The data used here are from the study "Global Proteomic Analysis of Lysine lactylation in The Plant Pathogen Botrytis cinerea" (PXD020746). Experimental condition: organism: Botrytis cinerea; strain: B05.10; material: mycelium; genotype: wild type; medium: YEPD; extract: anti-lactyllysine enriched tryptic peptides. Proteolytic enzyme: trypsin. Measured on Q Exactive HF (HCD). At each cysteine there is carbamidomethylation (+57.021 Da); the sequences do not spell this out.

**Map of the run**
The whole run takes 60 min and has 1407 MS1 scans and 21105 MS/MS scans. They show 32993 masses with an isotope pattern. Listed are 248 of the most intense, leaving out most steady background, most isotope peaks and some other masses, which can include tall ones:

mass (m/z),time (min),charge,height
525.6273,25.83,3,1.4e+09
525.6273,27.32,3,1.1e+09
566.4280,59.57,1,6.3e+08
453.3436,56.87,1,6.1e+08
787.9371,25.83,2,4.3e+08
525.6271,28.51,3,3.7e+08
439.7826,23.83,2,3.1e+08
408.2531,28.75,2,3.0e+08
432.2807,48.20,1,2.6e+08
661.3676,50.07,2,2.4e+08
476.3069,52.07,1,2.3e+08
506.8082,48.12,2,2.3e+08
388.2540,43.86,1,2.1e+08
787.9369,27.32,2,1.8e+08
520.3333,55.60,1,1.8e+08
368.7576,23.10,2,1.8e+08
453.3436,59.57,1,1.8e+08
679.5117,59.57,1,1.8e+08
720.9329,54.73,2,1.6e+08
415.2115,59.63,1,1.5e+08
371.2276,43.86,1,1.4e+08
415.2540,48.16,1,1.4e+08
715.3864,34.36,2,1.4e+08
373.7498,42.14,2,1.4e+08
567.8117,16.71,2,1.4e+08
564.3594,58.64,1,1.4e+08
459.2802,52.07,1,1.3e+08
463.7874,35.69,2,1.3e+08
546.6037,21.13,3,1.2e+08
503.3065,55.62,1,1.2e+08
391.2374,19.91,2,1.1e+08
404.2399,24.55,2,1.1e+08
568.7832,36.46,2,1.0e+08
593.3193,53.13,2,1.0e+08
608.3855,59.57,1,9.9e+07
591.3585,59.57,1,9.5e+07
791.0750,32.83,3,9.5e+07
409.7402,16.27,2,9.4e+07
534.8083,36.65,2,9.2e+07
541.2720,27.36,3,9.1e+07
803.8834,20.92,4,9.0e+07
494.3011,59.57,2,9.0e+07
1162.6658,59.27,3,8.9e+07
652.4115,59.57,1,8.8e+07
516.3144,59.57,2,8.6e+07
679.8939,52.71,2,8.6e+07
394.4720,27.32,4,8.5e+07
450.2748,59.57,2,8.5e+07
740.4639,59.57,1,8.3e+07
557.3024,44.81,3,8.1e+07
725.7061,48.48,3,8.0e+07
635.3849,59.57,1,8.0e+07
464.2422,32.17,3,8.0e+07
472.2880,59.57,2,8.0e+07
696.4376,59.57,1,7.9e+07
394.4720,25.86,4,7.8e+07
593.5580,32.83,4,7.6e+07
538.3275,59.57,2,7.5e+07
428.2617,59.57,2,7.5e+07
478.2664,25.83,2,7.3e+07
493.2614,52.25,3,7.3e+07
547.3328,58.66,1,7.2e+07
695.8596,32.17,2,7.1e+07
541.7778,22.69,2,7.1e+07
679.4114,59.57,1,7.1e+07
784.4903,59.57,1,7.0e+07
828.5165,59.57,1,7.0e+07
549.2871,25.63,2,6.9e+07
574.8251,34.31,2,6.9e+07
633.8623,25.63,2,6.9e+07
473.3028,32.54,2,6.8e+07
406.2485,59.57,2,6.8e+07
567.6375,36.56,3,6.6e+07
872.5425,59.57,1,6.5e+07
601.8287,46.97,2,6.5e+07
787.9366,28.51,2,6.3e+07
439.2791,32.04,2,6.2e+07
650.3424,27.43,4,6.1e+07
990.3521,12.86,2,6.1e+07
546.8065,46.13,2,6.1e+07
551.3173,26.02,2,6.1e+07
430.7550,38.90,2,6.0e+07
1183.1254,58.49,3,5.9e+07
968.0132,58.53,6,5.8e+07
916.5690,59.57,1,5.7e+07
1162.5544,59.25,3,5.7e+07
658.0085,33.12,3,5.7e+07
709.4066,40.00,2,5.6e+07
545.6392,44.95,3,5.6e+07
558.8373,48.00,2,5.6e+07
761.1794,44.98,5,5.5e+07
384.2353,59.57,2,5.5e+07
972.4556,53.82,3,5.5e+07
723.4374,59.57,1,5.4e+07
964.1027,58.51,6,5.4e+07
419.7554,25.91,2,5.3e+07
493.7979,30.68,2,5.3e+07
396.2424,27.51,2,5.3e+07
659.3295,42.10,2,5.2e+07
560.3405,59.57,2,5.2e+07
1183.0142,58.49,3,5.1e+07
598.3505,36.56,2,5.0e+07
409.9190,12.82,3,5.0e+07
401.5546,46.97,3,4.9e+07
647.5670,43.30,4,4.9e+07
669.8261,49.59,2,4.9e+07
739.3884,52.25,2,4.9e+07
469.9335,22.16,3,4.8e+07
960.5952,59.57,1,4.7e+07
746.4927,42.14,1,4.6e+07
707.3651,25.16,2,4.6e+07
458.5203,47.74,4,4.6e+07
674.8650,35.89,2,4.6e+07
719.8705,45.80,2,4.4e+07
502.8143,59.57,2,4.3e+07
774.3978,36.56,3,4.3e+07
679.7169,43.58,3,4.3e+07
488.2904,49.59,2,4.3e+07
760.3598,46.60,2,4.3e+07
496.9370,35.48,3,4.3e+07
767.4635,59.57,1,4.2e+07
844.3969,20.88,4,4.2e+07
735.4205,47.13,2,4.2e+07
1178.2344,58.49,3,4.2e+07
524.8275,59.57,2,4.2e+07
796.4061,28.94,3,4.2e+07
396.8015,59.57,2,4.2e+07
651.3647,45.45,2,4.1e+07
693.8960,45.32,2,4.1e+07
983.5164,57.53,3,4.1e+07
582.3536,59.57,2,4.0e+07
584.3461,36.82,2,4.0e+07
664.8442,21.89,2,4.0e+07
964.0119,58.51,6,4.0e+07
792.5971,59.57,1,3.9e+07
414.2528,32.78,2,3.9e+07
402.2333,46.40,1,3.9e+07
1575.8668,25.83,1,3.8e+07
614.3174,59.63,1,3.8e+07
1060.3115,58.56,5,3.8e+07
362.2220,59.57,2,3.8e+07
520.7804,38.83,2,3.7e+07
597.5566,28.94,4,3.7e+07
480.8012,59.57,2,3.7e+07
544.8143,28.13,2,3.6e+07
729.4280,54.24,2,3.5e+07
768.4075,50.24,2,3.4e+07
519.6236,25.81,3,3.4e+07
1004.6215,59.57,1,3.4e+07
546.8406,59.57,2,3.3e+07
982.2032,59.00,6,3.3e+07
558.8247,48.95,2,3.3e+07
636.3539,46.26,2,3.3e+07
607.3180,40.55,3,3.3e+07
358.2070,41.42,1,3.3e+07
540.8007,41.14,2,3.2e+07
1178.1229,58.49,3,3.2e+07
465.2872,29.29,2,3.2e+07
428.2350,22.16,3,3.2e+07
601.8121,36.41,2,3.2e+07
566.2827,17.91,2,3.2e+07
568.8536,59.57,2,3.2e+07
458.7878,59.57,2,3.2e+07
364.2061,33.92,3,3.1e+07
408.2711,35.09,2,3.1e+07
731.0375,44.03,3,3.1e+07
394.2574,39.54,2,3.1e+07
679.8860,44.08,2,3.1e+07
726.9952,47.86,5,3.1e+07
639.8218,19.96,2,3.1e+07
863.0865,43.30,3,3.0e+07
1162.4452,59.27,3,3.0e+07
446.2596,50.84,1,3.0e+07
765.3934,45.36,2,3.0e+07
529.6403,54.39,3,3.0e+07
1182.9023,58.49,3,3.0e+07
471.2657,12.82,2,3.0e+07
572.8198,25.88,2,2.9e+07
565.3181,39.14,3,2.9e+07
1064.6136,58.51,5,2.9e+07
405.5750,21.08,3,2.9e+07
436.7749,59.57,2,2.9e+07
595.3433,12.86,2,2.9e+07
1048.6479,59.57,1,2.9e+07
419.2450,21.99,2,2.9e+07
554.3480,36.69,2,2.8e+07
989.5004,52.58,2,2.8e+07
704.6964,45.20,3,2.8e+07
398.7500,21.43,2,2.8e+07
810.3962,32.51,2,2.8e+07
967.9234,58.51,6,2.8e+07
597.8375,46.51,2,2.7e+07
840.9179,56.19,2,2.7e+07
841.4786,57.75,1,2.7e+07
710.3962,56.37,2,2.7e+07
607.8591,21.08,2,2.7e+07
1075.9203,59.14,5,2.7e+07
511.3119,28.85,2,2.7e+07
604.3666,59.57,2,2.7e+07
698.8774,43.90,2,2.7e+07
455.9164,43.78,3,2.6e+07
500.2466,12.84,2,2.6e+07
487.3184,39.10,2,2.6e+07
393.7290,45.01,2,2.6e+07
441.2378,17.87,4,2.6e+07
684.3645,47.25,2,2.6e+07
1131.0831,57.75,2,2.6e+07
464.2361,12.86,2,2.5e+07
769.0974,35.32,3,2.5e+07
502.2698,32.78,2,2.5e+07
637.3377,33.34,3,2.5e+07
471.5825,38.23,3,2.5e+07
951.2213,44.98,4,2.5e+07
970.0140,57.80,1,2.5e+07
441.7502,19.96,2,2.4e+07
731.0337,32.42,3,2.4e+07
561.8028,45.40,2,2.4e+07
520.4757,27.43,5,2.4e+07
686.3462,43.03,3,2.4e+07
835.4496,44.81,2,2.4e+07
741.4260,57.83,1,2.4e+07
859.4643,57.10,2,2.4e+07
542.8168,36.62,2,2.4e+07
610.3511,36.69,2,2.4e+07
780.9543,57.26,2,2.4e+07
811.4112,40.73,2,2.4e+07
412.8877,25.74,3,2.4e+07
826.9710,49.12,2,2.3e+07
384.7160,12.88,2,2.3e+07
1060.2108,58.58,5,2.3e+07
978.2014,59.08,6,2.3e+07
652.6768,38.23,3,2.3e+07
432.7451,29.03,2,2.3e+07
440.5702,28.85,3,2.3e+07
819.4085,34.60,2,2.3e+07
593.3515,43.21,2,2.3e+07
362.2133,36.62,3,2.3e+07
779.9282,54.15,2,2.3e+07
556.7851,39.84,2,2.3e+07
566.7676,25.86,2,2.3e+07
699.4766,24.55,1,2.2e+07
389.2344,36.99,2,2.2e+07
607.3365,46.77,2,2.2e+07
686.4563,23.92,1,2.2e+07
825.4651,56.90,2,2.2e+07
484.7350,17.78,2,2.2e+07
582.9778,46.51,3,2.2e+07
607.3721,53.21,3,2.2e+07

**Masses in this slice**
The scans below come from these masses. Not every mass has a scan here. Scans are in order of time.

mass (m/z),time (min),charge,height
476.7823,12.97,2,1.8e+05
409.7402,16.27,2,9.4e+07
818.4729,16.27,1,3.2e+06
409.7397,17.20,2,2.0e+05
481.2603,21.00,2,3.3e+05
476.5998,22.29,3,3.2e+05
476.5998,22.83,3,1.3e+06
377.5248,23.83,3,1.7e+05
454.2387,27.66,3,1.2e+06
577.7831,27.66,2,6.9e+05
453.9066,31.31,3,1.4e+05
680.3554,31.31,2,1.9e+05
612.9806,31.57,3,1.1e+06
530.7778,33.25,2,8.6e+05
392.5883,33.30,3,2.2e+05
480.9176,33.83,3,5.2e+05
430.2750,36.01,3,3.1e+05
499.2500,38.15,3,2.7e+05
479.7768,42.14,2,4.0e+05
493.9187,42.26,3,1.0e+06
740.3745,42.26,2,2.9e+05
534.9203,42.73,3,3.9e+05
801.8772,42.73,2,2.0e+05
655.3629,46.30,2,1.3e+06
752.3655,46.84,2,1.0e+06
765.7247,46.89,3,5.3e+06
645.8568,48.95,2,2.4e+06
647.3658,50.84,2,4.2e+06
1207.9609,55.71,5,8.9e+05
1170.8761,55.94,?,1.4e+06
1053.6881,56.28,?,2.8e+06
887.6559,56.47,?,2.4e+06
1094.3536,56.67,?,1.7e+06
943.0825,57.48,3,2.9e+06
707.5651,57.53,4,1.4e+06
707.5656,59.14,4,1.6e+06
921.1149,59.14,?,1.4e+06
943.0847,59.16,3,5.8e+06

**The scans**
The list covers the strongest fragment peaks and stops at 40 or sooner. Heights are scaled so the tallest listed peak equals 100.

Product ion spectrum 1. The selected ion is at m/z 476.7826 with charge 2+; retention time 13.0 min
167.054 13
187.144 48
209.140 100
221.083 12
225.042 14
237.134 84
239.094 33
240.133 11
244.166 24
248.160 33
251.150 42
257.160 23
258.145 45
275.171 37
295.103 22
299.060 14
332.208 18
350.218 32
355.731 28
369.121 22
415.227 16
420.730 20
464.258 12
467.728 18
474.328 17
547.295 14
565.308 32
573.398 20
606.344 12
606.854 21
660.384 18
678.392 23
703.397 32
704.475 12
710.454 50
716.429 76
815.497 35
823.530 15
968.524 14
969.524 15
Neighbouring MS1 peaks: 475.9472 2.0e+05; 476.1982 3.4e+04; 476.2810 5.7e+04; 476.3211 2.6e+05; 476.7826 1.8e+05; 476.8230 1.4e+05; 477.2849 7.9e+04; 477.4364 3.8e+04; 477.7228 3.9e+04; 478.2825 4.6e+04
Interpretation: HVLNTLQK [high]
Fragment annotation: y2 = 275.171 | y6 = 716.429 | y7 = 815.497 | b2 = 237.134 | b3 = 350.218 | b4 = 464.258 | b5 = 565.308 | b6 = 678.392 | y2-H2O = 257.160 | y2-NH3 = 258.145 | b3-H2O = 332.208 | b5-H2O = 547.295 | b6-H2O = 660.384 | a2 = 209.140

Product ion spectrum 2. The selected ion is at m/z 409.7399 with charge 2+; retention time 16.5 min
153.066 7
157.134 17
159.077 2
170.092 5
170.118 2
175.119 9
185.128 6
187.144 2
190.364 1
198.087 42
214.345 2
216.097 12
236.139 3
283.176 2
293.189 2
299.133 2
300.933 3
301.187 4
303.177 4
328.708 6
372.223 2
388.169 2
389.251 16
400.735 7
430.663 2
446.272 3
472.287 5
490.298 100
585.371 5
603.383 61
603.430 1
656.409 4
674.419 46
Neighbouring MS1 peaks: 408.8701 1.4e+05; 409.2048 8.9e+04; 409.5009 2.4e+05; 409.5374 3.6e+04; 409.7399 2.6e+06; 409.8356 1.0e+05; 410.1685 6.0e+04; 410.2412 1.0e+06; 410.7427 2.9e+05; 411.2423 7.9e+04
Interpretation: GSALTK[+86.0368]R [fairly high]
Fragment annotation: y1 = 175.119 | y2 = 389.251 | y3 = 490.298 | y4 = 603.383 | y5 = 674.419 | b3 = 216.097 | y2-NH3 = 372.223 | y3-H2O = 472.287 | y4-H2O = 585.371 | y4-H2O²⁺ = 293.189 | y5-H2O = 656.409 | y5-H2O²⁺ = 328.708 | b3-H2O = 198.087 | precursor-H2O²⁺ = 400.735 | int AL-CO = 157.134 | int SA = 159.077 | int AL = 185.128

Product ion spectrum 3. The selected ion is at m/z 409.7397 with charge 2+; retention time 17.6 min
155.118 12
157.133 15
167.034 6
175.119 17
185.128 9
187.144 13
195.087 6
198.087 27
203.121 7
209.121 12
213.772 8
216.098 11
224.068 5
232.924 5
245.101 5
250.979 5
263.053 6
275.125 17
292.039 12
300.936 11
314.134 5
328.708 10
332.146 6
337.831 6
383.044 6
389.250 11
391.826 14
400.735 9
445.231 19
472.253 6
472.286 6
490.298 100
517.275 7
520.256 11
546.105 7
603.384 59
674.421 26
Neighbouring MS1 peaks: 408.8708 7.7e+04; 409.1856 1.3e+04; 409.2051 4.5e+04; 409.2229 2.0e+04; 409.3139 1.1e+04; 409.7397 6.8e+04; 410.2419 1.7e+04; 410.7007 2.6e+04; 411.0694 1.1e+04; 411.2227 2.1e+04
The same precursor as scan 2. Shared peaks include that scan's b3, y1, y2, y3, y4 and y5.
Interpretation: GSALTK[+86.0368]R [fairly high]
Fragment annotation: y1 = 175.119 | y2 = 389.250 | y3 = 490.298 | y4 = 603.384 | y5 = 674.421 | b3 = 216.098 | y3-H2O = 472.286 | y5-H2O²⁺ = 328.708 | b3-H2O = 198.087 | precursor-H2O²⁺ = 400.735 | int AL-CO = 157.133 | int AL = 185.128

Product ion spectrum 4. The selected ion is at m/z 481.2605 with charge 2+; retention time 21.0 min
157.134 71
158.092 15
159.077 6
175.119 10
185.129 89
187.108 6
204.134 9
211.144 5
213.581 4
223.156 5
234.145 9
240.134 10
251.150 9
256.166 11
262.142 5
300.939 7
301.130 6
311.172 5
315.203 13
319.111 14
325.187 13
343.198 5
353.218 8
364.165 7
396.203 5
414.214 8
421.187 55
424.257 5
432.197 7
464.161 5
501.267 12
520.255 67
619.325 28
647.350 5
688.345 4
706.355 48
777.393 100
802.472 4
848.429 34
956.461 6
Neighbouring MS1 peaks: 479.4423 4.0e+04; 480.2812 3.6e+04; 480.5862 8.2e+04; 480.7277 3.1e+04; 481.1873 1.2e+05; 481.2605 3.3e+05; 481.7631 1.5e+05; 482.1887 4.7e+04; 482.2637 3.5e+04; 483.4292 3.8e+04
Interpretation: LAASVVGCGK [high]
Fragment annotation: y2 = 204.134 | y3 = 364.165 | y4 = 421.187 | y5 = 520.255 | y6 = 619.325 | y7 = 706.355 | y8 = 777.393 | y9 = 848.429 | b2 = 185.129 | b3 = 256.166 | b4 = 343.198 | y2-NH3 = 187.108 | y7-H2O = 688.345 | b4-H2O = 325.187 | b5-H2O = 424.257 | a2 = 157.134 | a4 = 315.203 | int AS = 159.077

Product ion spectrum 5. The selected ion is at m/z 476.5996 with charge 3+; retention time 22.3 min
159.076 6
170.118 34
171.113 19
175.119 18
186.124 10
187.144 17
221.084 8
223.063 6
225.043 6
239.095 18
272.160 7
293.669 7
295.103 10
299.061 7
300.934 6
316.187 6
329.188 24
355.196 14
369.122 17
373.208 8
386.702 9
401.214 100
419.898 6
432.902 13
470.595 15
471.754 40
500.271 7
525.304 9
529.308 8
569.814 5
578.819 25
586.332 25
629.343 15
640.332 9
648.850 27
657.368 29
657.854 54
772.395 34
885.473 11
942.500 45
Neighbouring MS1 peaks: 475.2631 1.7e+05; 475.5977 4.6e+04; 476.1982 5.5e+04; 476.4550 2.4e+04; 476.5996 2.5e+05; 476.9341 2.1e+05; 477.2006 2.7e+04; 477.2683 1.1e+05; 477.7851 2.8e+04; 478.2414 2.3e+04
Interpretation: IGTK[+86.0368]GLDAGKPER [fairly high]
Fragment annotation: y1 = 175.119 | y3 = 401.214 | y4 = 529.308 | y5 = 586.332 | y5²⁺ = 293.669 | y6 = 657.368 | y6²⁺ = 329.188 | y7 = 772.395 | y7²⁺ = 386.702 | y8 = 885.473 | y9 = 942.500 | y9²⁺ = 471.754 | y10²⁺ = 578.819 | y11²⁺ = 629.343 | y11³⁺ = 419.898 | y12²⁺ = 657.854 | b2 = 171.113 | b3 = 272.160 | y10-H2O²⁺ = 569.814 | y12-H2O²⁺ = 648.850 | b5-H2O = 525.304 | precursor-H2O³⁺ = 470.595 | int GT = 159.076 | int GK = 186.124 | int TK[+86.0368] = 316.187 | int KPE = 355.196 | int GTK[+86.0368] = 373.208 | int K[+86.0368]GLD = 500.271

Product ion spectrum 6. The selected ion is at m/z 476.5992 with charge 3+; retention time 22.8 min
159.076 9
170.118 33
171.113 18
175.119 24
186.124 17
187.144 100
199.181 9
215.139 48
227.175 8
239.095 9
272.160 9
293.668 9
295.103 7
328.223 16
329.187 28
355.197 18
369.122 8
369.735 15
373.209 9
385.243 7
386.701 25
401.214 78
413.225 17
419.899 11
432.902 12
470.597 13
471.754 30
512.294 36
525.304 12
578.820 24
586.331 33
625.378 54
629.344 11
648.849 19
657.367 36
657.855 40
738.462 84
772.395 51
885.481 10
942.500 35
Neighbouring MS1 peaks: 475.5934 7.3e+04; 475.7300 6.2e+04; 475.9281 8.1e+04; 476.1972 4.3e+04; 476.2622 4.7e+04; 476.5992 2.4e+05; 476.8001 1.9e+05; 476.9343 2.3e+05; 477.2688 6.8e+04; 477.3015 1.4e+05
Same precursor as scan 5 and at about the same time. The peaks in common include that scan's y7²⁺, y8, y9, y9²⁺, y10²⁺, y11²⁺, y11³⁺ and y12²⁺.
Interpretation: IGTK[+86.0368]GLDAGKPER [fairly high]
Fragment annotation: y1 = 175.119 | y3 = 401.214 | y5 = 586.331 | y5²⁺ = 293.668 | y6 = 657.367 | y6²⁺ = 329.187 | y7 = 772.395 | y7²⁺ = 386.701 | y8 = 885.481 | y9 = 942.500 | y9²⁺ = 471.754 | y10²⁺ = 578.820 | y11²⁺ = 629.344 | y11³⁺ = 419.899 | y12²⁺ = 657.855 | b2 = 171.113 | b3 = 272.160 | y12-H2O²⁺ = 648.849 | b5-H2O = 525.304 | b8-NH3²⁺ = 413.225 | precursor-H2O³⁺ = 470.597 | int GT = 159.076 | int GK = 186.124 | int KPE = 355.197 | int GTK[+86.0368] = 373.209 | int K[+86.0368]GL = 385.243

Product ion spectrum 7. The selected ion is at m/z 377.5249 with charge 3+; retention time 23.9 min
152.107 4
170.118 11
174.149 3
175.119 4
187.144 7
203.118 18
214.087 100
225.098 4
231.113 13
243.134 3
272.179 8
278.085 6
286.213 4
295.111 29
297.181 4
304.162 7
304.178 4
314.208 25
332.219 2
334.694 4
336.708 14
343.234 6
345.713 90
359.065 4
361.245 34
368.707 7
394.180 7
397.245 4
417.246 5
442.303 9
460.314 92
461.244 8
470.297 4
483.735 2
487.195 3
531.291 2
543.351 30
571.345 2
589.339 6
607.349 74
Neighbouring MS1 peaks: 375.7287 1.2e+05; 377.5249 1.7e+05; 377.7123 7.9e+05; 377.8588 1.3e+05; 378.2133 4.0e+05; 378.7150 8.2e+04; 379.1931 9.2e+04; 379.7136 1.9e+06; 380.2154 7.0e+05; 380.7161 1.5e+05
Interpretation: FSHDLNIER [fairly high]
Fragment annotation: y1 = 175.119 | y2 = 304.162 | y3 = 417.246 | y4 = 531.291 | b4 = 487.195 | y8-NH3²⁺ = 483.735

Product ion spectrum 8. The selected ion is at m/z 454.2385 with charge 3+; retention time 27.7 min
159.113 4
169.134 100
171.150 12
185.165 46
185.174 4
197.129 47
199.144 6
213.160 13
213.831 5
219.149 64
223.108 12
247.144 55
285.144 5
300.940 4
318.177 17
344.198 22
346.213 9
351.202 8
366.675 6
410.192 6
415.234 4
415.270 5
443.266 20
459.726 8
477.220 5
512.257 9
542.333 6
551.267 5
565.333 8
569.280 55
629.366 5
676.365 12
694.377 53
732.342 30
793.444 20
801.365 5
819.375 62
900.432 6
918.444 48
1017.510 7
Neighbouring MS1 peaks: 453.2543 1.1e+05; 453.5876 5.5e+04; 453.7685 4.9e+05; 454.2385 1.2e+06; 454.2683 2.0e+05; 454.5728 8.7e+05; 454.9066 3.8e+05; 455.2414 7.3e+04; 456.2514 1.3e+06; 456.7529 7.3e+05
Interpretation: PVFVVSYGGHGGGK [high]
Fragment annotation: y4 = 318.177 | y6 = 512.257 | y7 = 569.280 | y7²⁺ = 285.144 | y8 = 732.342 | y8²⁺ = 366.675 | y9 = 819.375 | y9²⁺ = 410.192 | y10 = 918.444 | y10²⁺ = 459.726 | y11 = 1017.510 | b2 = 197.129 | b3 = 344.198 | b4 = 443.266 | b5 = 542.333 | b6 = 629.366 | y9-H2O = 801.365 | y10-H2O = 900.432 | a2 = 169.134 | a4 = 415.270 | int VV-CO = 171.150 | int VV = 199.144 | int VF-CO = 219.149 | int VF = 247.144 | int VFV = 346.213

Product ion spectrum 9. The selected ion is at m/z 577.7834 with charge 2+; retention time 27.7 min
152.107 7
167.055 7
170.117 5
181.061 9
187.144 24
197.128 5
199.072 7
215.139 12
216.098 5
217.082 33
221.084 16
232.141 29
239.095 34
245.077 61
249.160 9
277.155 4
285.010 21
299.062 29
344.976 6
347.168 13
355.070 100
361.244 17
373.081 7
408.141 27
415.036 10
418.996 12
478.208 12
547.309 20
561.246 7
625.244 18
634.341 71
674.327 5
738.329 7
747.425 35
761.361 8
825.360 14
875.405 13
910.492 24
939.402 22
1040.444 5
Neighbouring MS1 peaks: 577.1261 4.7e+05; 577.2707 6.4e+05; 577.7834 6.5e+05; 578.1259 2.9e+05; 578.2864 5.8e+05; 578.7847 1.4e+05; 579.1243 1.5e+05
Interpretation: DEYLSGEKK[+86.0368] [medium] or DEYLSGEK[+86.0368]K [very low]
The site of the modification is ambiguous.
Fragment annotation for the leading candidate: y2 = 361.244 | y4 = 547.309 | y5 = 634.341 | y6 = 747.425 | y7 = 910.492 | b2 = 245.077 | b3 = 408.141 | y1-H2O = 215.139 | a2 = 217.082

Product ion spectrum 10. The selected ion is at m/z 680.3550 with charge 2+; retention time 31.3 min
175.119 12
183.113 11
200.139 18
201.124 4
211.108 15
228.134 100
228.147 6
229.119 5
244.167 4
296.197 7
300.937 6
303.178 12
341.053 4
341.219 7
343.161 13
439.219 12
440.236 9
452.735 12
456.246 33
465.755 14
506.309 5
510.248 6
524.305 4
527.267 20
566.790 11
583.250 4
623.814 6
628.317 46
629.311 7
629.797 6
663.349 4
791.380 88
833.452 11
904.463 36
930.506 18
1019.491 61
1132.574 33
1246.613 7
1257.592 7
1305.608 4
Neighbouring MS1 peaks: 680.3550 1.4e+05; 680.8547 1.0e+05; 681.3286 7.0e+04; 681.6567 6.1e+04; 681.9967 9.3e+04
Interpretation: INLDIYTSHQR [high]
Fragment annotation: y1 = 175.119 | y2 = 303.178 | y3 = 440.236 | y4 = 527.267 | y5 = 628.317 | y6 = 791.380 | y7 = 904.463 | y7²⁺ = 452.735 | y8 = 1019.491 | y8²⁺ = 510.248 | y9 = 1132.574 | y9²⁺ = 566.790 | y10 = 1246.613 | y10²⁺ = 623.814 | b2 = 228.134 | b3 = 341.219 | b4 = 456.246 | b2-NH3 = 211.108 | b4-NH3 = 439.219 | a2 = 200.139 | int LD-CO = 201.124 | int LD = 229.119 | int NLD = 343.161

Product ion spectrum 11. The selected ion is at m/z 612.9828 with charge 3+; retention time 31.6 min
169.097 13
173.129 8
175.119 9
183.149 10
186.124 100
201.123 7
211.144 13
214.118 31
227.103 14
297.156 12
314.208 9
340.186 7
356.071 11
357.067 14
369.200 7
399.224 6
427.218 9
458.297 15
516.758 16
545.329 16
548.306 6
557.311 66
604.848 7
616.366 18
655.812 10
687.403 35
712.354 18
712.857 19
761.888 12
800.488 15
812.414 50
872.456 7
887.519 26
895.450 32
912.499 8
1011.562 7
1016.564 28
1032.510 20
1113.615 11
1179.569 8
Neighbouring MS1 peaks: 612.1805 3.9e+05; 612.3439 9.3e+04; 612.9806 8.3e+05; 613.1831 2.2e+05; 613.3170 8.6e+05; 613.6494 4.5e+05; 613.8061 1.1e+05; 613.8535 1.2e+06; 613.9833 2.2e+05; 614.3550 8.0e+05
Interpretation: NVTVLMFHGNAGNIGHR [high]
Fragment annotation: y1 = 175.119 | y3 = 369.200 | y9 = 895.450 | y10 = 1032.510 | y10²⁺ = 516.758 | y11 = 1179.569 | y12²⁺ = 655.812 | y13²⁺ = 712.354 | y14²⁺ = 761.888 | y15²⁺ = 812.414 | b2 = 214.118 | b3-H2O = 297.156 | a2 = 186.124 | int VT-CO = 173.129 | int VT = 201.123 | int TVL = 314.208 | y13²⁺ M+1 = 712.857

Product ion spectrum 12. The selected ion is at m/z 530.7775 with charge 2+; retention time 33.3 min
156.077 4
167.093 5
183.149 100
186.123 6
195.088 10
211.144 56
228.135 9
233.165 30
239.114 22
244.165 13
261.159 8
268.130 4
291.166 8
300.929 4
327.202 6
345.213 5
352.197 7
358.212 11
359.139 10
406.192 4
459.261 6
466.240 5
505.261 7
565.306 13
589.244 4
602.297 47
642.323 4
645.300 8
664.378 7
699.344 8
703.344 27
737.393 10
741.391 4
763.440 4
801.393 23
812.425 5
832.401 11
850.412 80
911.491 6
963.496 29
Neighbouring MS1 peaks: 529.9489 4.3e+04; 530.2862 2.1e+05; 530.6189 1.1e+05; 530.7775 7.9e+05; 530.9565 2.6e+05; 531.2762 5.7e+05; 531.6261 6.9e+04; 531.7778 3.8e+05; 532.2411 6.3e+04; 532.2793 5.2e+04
Interpretation: PLFTPCTPK [high]
Fragment annotation: y2 = 244.165 | y3 = 345.213 | y5 = 602.297 | y6 = 703.344 | y7 = 850.412 | y8 = 963.496 | b2 = 211.144 | b3 = 358.212 | b4 = 459.261 | y3-H2O = 327.202 | y7-H2O = 832.401 | a2 = 183.149 | int LF-CO = 233.165 | int LF = 261.159 | int TPC = 359.139

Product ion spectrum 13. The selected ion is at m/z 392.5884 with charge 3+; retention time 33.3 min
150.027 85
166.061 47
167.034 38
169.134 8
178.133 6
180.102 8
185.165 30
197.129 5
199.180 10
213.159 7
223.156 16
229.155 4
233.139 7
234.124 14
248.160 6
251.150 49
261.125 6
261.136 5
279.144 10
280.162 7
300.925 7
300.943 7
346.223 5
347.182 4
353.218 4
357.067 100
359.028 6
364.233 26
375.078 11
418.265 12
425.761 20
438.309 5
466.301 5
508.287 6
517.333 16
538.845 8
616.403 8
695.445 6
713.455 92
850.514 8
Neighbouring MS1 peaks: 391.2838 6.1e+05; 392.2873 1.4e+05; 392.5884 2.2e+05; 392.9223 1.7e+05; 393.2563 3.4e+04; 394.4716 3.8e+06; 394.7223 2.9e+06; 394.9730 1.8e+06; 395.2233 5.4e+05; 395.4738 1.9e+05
Interpretation: not identified

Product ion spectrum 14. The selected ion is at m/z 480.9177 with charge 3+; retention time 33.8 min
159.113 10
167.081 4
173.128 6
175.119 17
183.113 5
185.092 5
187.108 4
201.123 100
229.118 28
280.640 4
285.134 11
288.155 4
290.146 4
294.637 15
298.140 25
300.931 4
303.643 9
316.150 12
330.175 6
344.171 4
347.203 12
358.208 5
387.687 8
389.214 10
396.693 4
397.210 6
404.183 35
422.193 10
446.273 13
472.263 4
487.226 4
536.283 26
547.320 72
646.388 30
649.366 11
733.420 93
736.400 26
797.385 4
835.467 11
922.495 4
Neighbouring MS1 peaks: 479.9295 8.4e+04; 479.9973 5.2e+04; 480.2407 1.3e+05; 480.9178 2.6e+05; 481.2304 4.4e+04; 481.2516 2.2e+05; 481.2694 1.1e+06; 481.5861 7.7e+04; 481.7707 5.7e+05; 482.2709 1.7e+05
Interpretation: HFHPSVSLFVDR [high]
Fragment annotation: y1 = 175.119 | y2 = 290.146 | y3 = 389.214 | y4 = 536.283 | y5 = 649.366 | y6 = 736.400 | y7 = 835.467 | y8 = 922.495 | b2 = 285.134 | b3 = 422.193 | b5²⁺ = 303.643 | b7²⁺ = 396.693 | b3-H2O = 404.183 | b5-H2O²⁺ = 294.637 | b6-H2O²⁺ = 344.171 | b7-H2O²⁺ = 387.687

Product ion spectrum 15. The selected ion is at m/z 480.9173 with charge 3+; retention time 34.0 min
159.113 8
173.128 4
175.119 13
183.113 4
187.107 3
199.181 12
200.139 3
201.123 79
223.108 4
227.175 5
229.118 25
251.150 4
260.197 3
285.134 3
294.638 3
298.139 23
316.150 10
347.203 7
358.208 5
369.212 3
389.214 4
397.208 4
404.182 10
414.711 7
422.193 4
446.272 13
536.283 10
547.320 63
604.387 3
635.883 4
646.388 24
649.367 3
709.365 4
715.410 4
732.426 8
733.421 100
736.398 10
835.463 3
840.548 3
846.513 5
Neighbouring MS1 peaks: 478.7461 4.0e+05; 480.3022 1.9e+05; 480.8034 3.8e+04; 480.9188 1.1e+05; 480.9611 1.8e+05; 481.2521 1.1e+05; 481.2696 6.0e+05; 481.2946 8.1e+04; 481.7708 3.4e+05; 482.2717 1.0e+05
Same precursor as scan 14 and at about the same time. The peaks in common include scan 14's b2, b3, y1, y3, y4, y5, y6 and y7.
Interpretation: HFHPSVSLFVDR [fairly high]
Fragment annotation: y1 = 175.119 | y3 = 389.214 | y4 = 536.283 | y5 = 649.367 | y6 = 736.398 | y7 = 835.463 | b2 = 285.134 | b3 = 422.193 | b3-H2O = 404.182 | b5-H2O²⁺ = 294.638

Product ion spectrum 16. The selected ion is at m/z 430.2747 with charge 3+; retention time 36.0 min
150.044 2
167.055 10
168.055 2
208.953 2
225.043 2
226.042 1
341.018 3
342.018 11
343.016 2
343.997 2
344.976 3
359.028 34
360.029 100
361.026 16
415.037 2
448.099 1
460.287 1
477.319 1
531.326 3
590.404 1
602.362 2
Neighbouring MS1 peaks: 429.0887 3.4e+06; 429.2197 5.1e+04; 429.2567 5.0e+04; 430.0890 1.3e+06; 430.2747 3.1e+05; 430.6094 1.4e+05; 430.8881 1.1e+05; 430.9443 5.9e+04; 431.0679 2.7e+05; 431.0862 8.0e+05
Interpretation: LLHILPAAAK[+86.0368]R [low]
Fragment annotation: y3 = 460.287 | y4 = 531.326 | y5 = 602.362 | b4 = 477.319 | b5 = 590.404

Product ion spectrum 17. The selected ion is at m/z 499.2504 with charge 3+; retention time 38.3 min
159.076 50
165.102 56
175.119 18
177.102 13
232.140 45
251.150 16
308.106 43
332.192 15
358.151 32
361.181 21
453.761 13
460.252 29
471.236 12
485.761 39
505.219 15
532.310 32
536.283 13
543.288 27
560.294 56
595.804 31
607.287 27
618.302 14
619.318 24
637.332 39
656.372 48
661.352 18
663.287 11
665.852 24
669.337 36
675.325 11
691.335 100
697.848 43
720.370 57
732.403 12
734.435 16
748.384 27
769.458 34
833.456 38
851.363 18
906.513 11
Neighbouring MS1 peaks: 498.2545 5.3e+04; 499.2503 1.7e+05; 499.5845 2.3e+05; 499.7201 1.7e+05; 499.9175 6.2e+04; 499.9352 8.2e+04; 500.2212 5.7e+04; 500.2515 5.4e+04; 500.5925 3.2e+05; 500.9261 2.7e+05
Interpretation: TGFGYHILM[+15.9949]VEGR [high]
Fragment annotation: y1 = 175.119 | y2 = 232.140 | y3 = 361.181 | y4 = 460.252 | y5 = 607.287 | y6 = 720.370 | y7 = 833.456 | y8²⁺ = 485.761 | y10²⁺ = 595.804 | y11²⁺ = 669.337 | y12²⁺ = 697.848 | b2 = 159.076 | b6 = 663.287 | y5-CH4SO = 543.288 | y6-CH4SO = 656.372 | y7-CH4SO = 769.458 | y8-CH4SO = 906.513 | y8-CH4SO²⁺ = 453.761 | y12-CH4SO²⁺ = 665.852 | int GYH = 358.151 | int GYHI = 471.236 | int FGYH = 505.219

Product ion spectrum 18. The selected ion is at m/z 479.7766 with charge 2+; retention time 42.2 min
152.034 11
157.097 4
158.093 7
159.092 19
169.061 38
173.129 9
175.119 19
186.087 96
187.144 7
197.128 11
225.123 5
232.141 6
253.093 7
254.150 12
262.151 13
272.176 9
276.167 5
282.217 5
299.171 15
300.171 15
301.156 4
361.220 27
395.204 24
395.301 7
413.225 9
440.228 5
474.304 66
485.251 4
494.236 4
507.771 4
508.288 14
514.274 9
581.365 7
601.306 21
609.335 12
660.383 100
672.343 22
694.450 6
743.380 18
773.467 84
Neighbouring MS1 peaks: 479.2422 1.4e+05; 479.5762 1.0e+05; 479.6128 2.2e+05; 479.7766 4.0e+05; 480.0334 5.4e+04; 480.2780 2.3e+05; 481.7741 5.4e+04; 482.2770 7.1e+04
Interpretation: GQLWLVSR [high]
Fragment annotation: y1 = 175.119 | y2 = 262.151 | y3 = 361.220 | y4 = 474.304 | y5 = 660.383 | y6 = 773.467 | b2 = 186.087 | b3 = 299.171 | b4 = 485.251 | b2-NH3 = 169.061 | a2 = 158.093 | int LW-CO = 272.176 | int LW = 300.171 | W immonium = 159.092
Probably co-isolated: IQHDFWTIYGR, charge 3, m/z 479.24; its peaks: y2 = 232.141 | y3 = 395.204 | b4 = 494.236 | y4 = 508.288 | y5 = 609.335

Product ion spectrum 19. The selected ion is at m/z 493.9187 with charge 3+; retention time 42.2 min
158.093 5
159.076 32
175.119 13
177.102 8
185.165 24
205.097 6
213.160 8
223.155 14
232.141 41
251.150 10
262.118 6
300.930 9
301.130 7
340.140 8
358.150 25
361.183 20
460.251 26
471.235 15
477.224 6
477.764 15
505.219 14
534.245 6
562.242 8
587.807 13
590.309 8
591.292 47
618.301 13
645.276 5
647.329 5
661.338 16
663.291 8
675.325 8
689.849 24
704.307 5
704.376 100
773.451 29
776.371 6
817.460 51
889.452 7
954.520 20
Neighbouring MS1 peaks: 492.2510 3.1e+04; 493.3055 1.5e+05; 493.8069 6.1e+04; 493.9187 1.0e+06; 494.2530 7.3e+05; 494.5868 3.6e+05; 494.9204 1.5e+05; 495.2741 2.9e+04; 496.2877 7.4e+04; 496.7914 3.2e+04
Compared with scan 17, this peptide measures about 16.00 Da lighter. Recurring here: scan 17's b2, b6, y1, y2, y3 and y4. Shifted by that mass, divided by the ion's charge: scan 17's y5 to 591.292, y6 to 704.376, y7 to 817.460, y8²⁺ to 477.764, y10²⁺ to 587.807.
Interpretation: TGFGYHILMVEGR [high]
Fragment annotation: y1 = 175.119 | y2 = 232.141 | y3 = 361.183 | y4 = 460.251 | y5 = 591.292 | y6 = 704.376 | y7 = 817.460 | y8 = 954.520 | y8²⁺ = 477.764 | y10²⁺ = 587.807 | y11²⁺ = 661.338 | y12²⁺ = 689.849 | b2 = 159.076 | b6 = 663.291 | b7 = 776.371 | b8 = 889.452 | y1-NH3 = 158.093 | b6-H2O = 645.276 | int GF-CO = 177.102 | int GF = 205.097 | int HI-CO = 223.155 | int HI = 251.150 | int GFG = 262.118 | int YH = 301.130 | int GYH = 358.150 | int GYHI = 471.235 | int FGYH = 505.219

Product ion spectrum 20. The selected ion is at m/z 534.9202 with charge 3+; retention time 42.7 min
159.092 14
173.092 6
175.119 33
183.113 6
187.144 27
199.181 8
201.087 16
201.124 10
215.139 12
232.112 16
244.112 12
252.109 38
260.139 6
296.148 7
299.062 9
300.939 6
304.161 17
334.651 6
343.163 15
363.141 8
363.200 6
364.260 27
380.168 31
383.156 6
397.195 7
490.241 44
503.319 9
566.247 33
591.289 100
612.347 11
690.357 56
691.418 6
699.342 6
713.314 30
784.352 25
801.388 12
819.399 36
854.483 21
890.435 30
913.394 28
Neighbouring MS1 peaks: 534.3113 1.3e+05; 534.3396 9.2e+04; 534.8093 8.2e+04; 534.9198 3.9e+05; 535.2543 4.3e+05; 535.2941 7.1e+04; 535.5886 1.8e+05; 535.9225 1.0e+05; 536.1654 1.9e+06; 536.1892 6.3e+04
Interpretation: NHQWFAEVTWER [high]
Fragment annotation: y1 = 175.119 | y2 = 304.161 | y3 = 490.241 | y4 = 591.289 | y4²⁺ = 296.148 | y5 = 690.357 | y6 = 819.399 | y7 = 890.435 | b2 = 252.109 | b3 = 380.168 | b4 = 566.247 | b5 = 713.314 | b6 = 784.352 | b7 = 913.394 | y6-H2O = 801.388 | b3-NH3 = 363.141 | int AE-CO = 173.092 | int VT-H2O = 183.113 | int AE = 201.087 | int VT = 201.124 | W immonium = 159.092

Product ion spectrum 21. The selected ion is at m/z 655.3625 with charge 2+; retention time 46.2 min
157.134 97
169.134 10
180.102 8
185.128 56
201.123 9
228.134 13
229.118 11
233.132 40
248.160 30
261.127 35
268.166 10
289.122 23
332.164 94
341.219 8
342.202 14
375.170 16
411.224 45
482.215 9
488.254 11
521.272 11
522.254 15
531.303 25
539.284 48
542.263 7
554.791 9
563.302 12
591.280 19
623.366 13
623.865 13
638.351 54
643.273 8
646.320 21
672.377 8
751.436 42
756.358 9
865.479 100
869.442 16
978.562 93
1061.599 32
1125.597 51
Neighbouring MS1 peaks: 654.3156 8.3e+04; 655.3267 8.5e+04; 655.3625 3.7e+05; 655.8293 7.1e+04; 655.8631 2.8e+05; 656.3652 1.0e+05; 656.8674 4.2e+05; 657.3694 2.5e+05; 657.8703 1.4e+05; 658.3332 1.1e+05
Interpretation: AIM[+15.9949]LNLVQYTK [high]
Fragment annotation: y2 = 248.160 | y3 = 411.224 | y4 = 539.284 | y5 = 638.351 | y6 = 751.436 | y7 = 865.479 | y8 = 978.562 | y9 = 1125.597 | y9²⁺ = 563.302 | b2 = 185.128 | b3 = 332.164 | b6 = 672.377 | y4-H2O = 521.272 | y4-NH3 = 522.254 | y9-CH4SO = 1061.599 | y9-CH4SO²⁺ = 531.303 | y9-NH3²⁺ = 554.791 | b3-CH4SO = 268.166 | b5-NH3 = 542.263 | a2 = 157.134 | precursor-CH4SO²⁺ = 623.366 | int LN = 228.134 | int IM[+15.9949]-CO = 233.132 | int IM[+15.9949] = 261.127 | int LNL = 341.219 | int M[+15.9949]LN = 375.170 | int IM[+15.9949]LN = 488.254 | precursor-CH4SO²⁺ M+1 = 623.865
Probably co-isolated: DILVLICGHGGR, charge 2, m/z 655.36; its peaks: b2 = 229.118 | b3 = 342.202 | y6 = 643.273 | y7 = 756.358 | y8 = 869.442

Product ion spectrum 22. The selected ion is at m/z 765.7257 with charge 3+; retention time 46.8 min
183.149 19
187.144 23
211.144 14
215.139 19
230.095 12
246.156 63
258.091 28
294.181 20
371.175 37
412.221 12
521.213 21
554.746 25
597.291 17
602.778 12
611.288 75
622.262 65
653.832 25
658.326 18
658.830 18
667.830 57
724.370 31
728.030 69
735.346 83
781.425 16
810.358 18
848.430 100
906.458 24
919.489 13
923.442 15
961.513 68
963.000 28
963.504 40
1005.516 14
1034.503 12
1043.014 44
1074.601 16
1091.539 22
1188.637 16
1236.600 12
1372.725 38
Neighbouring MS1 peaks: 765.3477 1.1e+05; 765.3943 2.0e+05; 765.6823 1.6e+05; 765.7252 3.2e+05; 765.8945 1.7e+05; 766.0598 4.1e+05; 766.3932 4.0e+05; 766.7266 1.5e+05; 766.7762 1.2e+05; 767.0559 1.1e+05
Interpretation: IPCLSTNHPSNIILLTCDAR [high]
Fragment annotation: y2 = 246.156 | y4 = 521.213 | y5 = 622.262 | y6 = 735.346 | y7 = 848.430 | y8 = 961.513 | y9 = 1074.601 | y10 = 1188.637 | y12 = 1372.725 | y16²⁺ = 906.458 | y17²⁺ = 963.000 | y18²⁺ = 1043.014 | y19²⁺ = 1091.539 | y19³⁺ = 728.030 | b2 = 211.144 | b3 = 371.175 | b8 = 923.442 | b11²⁺ = 611.288 | b12²⁺ = 667.830 | b13²⁺ = 724.370 | y18-NH3²⁺ = 1034.503 | b11-NH3²⁺ = 602.778 | b12-H2O²⁺ = 658.830 | a2 = 183.149 | int LT-CO = 187.144 | int LT = 215.139 | int PC-CO = 230.095 | int PC = 258.091 | int PSNI = 412.221 | y17²⁺ M+1 = 963.504

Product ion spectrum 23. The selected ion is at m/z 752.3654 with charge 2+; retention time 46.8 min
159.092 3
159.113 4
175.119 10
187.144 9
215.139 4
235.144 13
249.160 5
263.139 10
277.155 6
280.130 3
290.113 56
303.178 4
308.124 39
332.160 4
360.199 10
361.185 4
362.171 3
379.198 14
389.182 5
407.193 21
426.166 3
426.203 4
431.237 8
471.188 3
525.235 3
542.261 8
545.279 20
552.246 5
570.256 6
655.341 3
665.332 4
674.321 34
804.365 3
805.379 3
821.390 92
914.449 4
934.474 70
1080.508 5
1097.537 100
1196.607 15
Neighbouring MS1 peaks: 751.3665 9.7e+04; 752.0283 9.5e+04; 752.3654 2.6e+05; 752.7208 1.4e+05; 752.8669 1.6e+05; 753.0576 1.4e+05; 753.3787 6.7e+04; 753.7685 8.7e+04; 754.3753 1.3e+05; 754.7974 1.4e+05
Interpretation: GSYVYLFENAGQR [high]
Fragment annotation: y1 = 175.119 | y2 = 303.178 | y3 = 360.199 | y4 = 431.237 | y5 = 545.279 | y6 = 674.321 | y7 = 821.390 | y8 = 934.474 | y9 = 1097.537 | y10 = 1196.607 | b3 = 308.124 | b4 = 407.193 | b5 = 570.256 | y7-NH3 = 804.365 | y9-NH3 = 1080.508 | b3-H2O = 290.113 | b4-H2O = 389.182 | b5-H2O = 552.246 | b6-H2O = 665.332 | a3 = 280.130 | a4 = 379.198 | a5 = 542.261 | int YV-CO = 235.144 | int YL-CO = 249.160 | int YV = 263.139 | int YL = 277.155 | int YVY = 426.203

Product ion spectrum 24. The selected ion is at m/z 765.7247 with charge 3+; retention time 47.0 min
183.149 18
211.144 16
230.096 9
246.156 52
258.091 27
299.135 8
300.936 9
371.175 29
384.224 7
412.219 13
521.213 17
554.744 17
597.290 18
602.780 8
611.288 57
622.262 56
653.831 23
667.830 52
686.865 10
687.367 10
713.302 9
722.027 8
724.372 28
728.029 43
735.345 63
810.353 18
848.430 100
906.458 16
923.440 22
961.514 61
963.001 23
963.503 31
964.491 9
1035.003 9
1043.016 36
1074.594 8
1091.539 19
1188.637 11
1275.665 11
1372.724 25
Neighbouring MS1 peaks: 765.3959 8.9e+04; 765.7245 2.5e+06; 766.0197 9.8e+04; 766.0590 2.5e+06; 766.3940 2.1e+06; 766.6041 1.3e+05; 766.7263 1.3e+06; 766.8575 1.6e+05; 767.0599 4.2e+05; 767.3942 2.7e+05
The same precursor as scan 22 and at about the same time. Shared peaks include scan 22's y9, y10, y12, y16²⁺, y17²⁺, y18²⁺, y19²⁺ and y19³⁺.
Interpretation: IPCLSTNHPSNIILLTCDAR [high]
Fragment annotation: y2 = 246.156 | y4 = 521.213 | y5 = 622.262 | y6 = 735.345 | y7 = 848.430 | y8 = 961.514 | y9 = 1074.594 | y10 = 1188.637 | y11 = 1275.665 | y12 = 1372.724 | y12²⁺ = 686.865 | y16²⁺ = 906.458 | y17²⁺ = 963.001 | y18²⁺ = 1043.016 | y19²⁺ = 1091.539 | y19³⁺ = 728.029 | b2 = 211.144 | b3 = 371.175 | b8 = 923.440 | b11²⁺ = 611.288 | b12²⁺ = 667.830 | b13²⁺ = 724.372 | b11-NH3²⁺ = 602.780 | a2 = 183.149 | int PC-CO = 230.096 | int PC = 258.091 | int PSN = 299.135 | int PSNI = 412.219 | y12²⁺ M+1 = 687.367 | y17²⁺ M+1 = 963.503

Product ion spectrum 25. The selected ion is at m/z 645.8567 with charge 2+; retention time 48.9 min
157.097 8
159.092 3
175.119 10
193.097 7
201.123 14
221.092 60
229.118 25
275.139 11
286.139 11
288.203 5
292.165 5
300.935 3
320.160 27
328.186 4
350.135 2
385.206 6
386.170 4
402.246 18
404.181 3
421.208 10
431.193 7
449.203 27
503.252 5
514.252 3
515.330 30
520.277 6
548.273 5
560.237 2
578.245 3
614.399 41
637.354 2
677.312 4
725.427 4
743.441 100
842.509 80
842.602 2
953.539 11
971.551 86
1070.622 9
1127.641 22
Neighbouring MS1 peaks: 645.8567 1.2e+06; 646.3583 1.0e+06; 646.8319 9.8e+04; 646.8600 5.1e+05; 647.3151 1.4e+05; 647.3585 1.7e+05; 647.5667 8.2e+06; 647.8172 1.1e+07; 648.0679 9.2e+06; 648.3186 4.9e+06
Interpretation: YGVEVEVINLR [medium] or YGVEVEVLNLR [very low]
I/L variants: identical fragment masses.
Fragment annotation for the leading candidate: y1 = 175.119 | y2 = 288.203 | y3 = 402.246 | y4 = 515.330 | y5 = 614.399 | y6 = 743.441 | y7 = 842.509 | y8 = 971.551 | y9 = 1070.622 | y10 = 1127.641 | b2 = 221.092 | b3 = 320.160 | b4 = 449.203 | b5 = 548.273 | b6 = 677.312 | y6-H2O = 725.427 | y8-H2O = 953.539 | b4-H2O = 431.193 | a2 = 193.097 | a3 = 292.165 | a4 = 421.208 | a5 = 520.277 | int GV = 157.097 | int VE-CO = 201.123 | int VE = 229.118 | int GVE = 286.139 | int VEV = 328.186 | int GVEV = 385.206

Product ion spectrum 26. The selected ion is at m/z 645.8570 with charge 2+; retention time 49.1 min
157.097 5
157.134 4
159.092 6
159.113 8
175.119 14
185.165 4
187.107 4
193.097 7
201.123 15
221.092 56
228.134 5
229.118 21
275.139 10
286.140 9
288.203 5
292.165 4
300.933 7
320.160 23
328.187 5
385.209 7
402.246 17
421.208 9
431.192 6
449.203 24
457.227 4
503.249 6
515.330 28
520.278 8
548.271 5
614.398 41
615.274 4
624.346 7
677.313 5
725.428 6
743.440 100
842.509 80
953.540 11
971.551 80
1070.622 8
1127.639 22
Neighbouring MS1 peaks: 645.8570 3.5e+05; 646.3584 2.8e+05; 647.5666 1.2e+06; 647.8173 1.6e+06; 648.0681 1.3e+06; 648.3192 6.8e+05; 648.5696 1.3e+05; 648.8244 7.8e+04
Interpretation: YGVEVEVINLR [medium] or YGVEVEVLNLR [very low]
I/L variants: identical fragment masses.
Fragment annotation for the leading candidate: y1 = 175.119 | y2 = 288.203 | y3 = 402.246 | y4 = 515.330 | y5 = 614.398 | y6 = 743.440 | y7 = 842.509 | y8 = 971.551 | y9 = 1070.622 | y10 = 1127.639 | b2 = 221.092 | b3 = 320.160 | b4 = 449.203 | b5 = 548.271 | b6 = 677.313 | y6-H2O = 725.428 | y8-H2O = 953.540 | b4-H2O = 431.192 | a2 = 193.097 | a3 = 292.165 | a4 = 421.208 | a5 = 520.278 | int GV = 157.097 | int VE-CO = 201.123 | int IN = 228.134 | int VE = 229.118 | int GVE = 286.140 | int VEV = 328.187 | int GVEV = 385.209 | int VEVE = 457.227

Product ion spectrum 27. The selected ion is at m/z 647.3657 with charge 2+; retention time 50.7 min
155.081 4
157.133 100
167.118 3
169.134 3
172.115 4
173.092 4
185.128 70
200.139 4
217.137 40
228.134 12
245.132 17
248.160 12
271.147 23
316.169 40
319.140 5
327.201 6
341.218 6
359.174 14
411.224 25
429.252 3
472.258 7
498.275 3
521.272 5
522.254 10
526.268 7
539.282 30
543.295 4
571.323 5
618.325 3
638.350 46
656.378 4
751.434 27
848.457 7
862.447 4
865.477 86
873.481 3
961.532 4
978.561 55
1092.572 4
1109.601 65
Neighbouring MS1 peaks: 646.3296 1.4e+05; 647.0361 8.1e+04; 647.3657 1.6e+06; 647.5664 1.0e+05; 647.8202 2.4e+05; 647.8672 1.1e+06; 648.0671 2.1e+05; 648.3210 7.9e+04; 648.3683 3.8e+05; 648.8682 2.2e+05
Relative to scan 21, this peptide measures about 15.99 Da lighter. Shared peaks include scan 21's b2, y2, y3, y4, y5, y6, y7 and y8. Moved by the same mass: scan 21's b3 to 316.169, b6 to 656.378, y9 to 1109.601.
Interpretation: AIMLNLVQYTK [high]
Fragment annotation: y2 = 248.160 | y3 = 411.224 | y4 = 539.282 | y5 = 638.350 | y6 = 751.434 | y7 = 865.477 | y8 = 978.561 | y9 = 1109.601 | b2 = 185.128 | b3 = 316.169 | b4 = 429.252 | b5 = 543.295 | b6 = 656.378 | y4-H2O = 521.272 | y4-NH3 = 522.254 | y7-NH3 = 848.457 | y8-NH3 = 961.532 | y9-NH3 = 1092.572 | b2-H2O = 167.118 | b5-NH3 = 526.268 | a2 = 157.133 | int LN-CO = 200.139 | int IM-CO = 217.137 | int LN = 228.134 | int IM = 245.132 | int NLV = 327.201 | int LNL = 341.218 | int MLN = 359.174 | int IMLN = 472.258

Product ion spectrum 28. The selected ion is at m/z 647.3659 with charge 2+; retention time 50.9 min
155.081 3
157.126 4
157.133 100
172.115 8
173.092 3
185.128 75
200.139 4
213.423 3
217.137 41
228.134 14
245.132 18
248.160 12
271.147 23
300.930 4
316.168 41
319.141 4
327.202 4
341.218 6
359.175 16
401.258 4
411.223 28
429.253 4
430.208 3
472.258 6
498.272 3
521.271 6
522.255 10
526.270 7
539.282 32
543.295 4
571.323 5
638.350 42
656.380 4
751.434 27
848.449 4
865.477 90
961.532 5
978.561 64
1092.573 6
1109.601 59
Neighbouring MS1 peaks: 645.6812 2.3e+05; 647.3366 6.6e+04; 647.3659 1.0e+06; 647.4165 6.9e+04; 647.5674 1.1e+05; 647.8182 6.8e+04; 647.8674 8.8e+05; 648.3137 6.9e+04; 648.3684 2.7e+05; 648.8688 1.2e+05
Same precursor as scan 27 and at about the same time. The peaks in common include scan 27's y2, y3, y4, y5, y6, y7, y8 and y9.
Interpretation: AIMLNLVQYTK [high]
Fragment annotation: y2 = 248.160 | y3 = 411.223 | y4 = 539.282 | y5 = 638.350 | y6 = 751.434 | y7 = 865.477 | y8 = 978.561 | y9 = 1109.601 | b2 = 185.128 | b3 = 316.168 | b4 = 429.253 | b5 = 543.295 | b6 = 656.380 | y4-H2O = 521.271 | y4-NH3 = 522.255 | y7-NH3 = 848.449 | y8-NH3 = 961.532 | y9-NH3 = 1092.573 | b5-NH3 = 526.270 | a2 = 157.133 | a4 = 401.258 | int LN-CO = 200.139 | int IM-CO = 217.137 | int LN = 228.134 | int IM = 245.132 | int NLV = 327.202 | int LNL = 341.218 | int MLN = 359.175 | int IMLN = 472.258

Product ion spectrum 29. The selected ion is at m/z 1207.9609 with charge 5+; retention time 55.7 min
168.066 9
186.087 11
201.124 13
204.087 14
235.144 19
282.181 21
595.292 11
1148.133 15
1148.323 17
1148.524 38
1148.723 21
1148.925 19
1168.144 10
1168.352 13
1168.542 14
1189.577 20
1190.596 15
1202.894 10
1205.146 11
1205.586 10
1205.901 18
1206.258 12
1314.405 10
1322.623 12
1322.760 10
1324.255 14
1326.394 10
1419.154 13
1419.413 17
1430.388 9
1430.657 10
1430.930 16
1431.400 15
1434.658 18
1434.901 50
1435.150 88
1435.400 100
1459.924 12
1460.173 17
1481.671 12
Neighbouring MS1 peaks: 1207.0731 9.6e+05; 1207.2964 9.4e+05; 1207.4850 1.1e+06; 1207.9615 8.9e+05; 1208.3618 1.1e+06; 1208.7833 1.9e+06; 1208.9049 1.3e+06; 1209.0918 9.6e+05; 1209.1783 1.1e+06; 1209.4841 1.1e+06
Interpretation: unassigned

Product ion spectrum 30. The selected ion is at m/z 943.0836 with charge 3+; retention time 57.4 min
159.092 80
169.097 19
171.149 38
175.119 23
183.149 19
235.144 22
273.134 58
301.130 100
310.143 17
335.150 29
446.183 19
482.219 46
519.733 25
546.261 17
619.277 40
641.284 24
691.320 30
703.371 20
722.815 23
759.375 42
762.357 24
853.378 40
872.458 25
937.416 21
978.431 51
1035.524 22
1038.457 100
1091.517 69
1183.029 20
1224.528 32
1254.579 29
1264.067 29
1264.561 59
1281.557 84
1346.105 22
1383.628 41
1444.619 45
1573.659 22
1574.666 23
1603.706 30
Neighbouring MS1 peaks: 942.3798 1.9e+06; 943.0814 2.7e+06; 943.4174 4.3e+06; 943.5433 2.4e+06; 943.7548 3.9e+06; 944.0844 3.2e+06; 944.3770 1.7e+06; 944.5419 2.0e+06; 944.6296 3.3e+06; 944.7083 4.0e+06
Interpretation: HYYNLATDLYEYGWGQSFHFCR [high]
Fragment annotation: y1 = 175.119 | y2 = 335.150 | y3 = 482.219 | y4 = 619.277 | y4²⁺ = 310.143 | y6 = 853.378 | y8 = 1038.457 | y8²⁺ = 519.733 | y9 = 1224.528 | y10 = 1281.557 | y10²⁺ = 641.284 | y11 = 1444.619 | y11²⁺ = 722.815 | y12 = 1573.659 | y20²⁺ = 1264.067 | b2 = 301.130 | b5 = 691.320 | b6 = 762.357 | b8 = 978.431 | b9 = 1091.517 | b9²⁺ = 546.261 | b10 = 1254.579 | b11 = 1383.628 | b13 = 1603.706 | b3-H2O = 446.183 | a2 = 273.134 | precursor-NH3³⁺ = 937.416 | W immonium = 159.092 | y20²⁺ M+1 = 1264.561 | y12 M+1 = 1574.666

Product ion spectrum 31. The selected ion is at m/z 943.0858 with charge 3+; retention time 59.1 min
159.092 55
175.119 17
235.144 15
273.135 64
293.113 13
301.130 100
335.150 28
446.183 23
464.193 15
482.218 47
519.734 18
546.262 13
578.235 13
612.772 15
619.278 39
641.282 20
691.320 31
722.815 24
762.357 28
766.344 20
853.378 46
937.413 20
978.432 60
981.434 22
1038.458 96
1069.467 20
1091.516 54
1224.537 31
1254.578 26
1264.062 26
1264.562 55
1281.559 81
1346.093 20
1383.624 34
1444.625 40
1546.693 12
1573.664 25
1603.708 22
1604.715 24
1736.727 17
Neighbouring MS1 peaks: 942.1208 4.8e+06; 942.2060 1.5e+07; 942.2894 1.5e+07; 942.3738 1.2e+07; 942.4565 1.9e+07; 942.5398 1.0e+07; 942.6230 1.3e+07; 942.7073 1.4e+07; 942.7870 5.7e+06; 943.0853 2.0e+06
Same precursor as scan 30, but 2 min later. The peaks in common include scan 30's y8²⁺, y9, y10, y10²⁺, y11, y11²⁺, y12 and y20²⁺.
Interpretation: HYYNLATDLYEYGWGQSFHFCR [high]
Fragment annotation: y1 = 175.119 | y2 = 335.150 | y3 = 482.218 | y4 = 619.278 | y5 = 766.344 | y6 = 853.378 | y7 = 981.434 | y8 = 1038.458 | y8²⁺ = 519.734 | y9 = 1224.537 | y9²⁺ = 612.772 | y10 = 1281.559 | y10²⁺ = 641.282 | y11 = 1444.625 | y11²⁺ = 722.815 | y12 = 1573.664 | y13 = 1736.727 | y20²⁺ = 1264.062 | b2 = 301.130 | b3 = 464.193 | b4 = 578.235 | b5 = 691.320 | b6 = 762.357 | b8 = 978.432 | b9 = 1091.516 | b9²⁺ = 546.262 | b10 = 1254.578 | b11 = 1383.624 | b12 = 1546.693 | b13 = 1603.708 | b3-H2O = 446.183 | a2 = 273.135 | precursor-NH3³⁺ = 937.413 | int YE = 293.113 | W immonium = 159.092 | y20²⁺ M+1 = 1264.562 | b13 M+1 = 1604.715

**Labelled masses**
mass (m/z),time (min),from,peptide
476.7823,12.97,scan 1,HVLNTLQK
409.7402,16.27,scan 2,GSALTK[+86.0368]R
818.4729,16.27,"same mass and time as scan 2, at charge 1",GSALTK[+86.0368]R
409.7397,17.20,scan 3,GSALTK[+86.0368]R
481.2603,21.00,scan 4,LAASVVGCGK
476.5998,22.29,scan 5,IGTK[+86.0368]GLDAGKPER
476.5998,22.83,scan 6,IGTK[+86.0368]GLDAGKPER
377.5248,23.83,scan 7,FSHDLNIER
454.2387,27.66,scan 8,PVFVVSYGGHGGGK
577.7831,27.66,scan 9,DEYLSGEKK[+86.0368] (site uncertain)
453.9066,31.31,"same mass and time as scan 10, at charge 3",INLDIYTSHQR
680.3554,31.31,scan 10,INLDIYTSHQR
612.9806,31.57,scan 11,NVTVLMFHGNAGNIGHR
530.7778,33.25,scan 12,PLFTPCTPK
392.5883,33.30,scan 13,no label
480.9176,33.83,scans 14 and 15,HFHPSVSLFVDR
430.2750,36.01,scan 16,LLHILPAAAK[+86.0368]R (only a guess)
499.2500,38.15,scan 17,TGFGYHILM[+15.9949]VEGR
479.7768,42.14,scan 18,GQLWLVSR
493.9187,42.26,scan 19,TGFGYHILMVEGR
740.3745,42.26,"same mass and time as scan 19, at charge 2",TGFGYHILMVEGR
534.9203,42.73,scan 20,NHQWFAEVTWER
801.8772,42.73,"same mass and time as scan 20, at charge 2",NHQWFAEVTWER
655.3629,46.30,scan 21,AIM[+15.9949]LNLVQYTK
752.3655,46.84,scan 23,GSYVYLFENAGQR
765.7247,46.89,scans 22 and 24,IPCLSTNHPSNIILLTCDAR
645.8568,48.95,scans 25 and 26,YGVEVEVINLR (I or L uncertain)
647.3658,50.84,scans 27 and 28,AIMLNLVQYTK
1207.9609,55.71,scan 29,no label
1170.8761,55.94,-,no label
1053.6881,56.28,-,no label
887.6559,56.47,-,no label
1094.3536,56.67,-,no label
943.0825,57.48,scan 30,HYYNLATDLYEYGWGQSFHFCR
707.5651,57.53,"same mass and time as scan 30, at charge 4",HYYNLATDLYEYGWGQSFHFCR
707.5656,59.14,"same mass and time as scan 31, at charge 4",HYYNLATDLYEYGWGQSFHFCR
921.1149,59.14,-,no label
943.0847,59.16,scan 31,HYYNLATDLYEYGWGQSFHFCR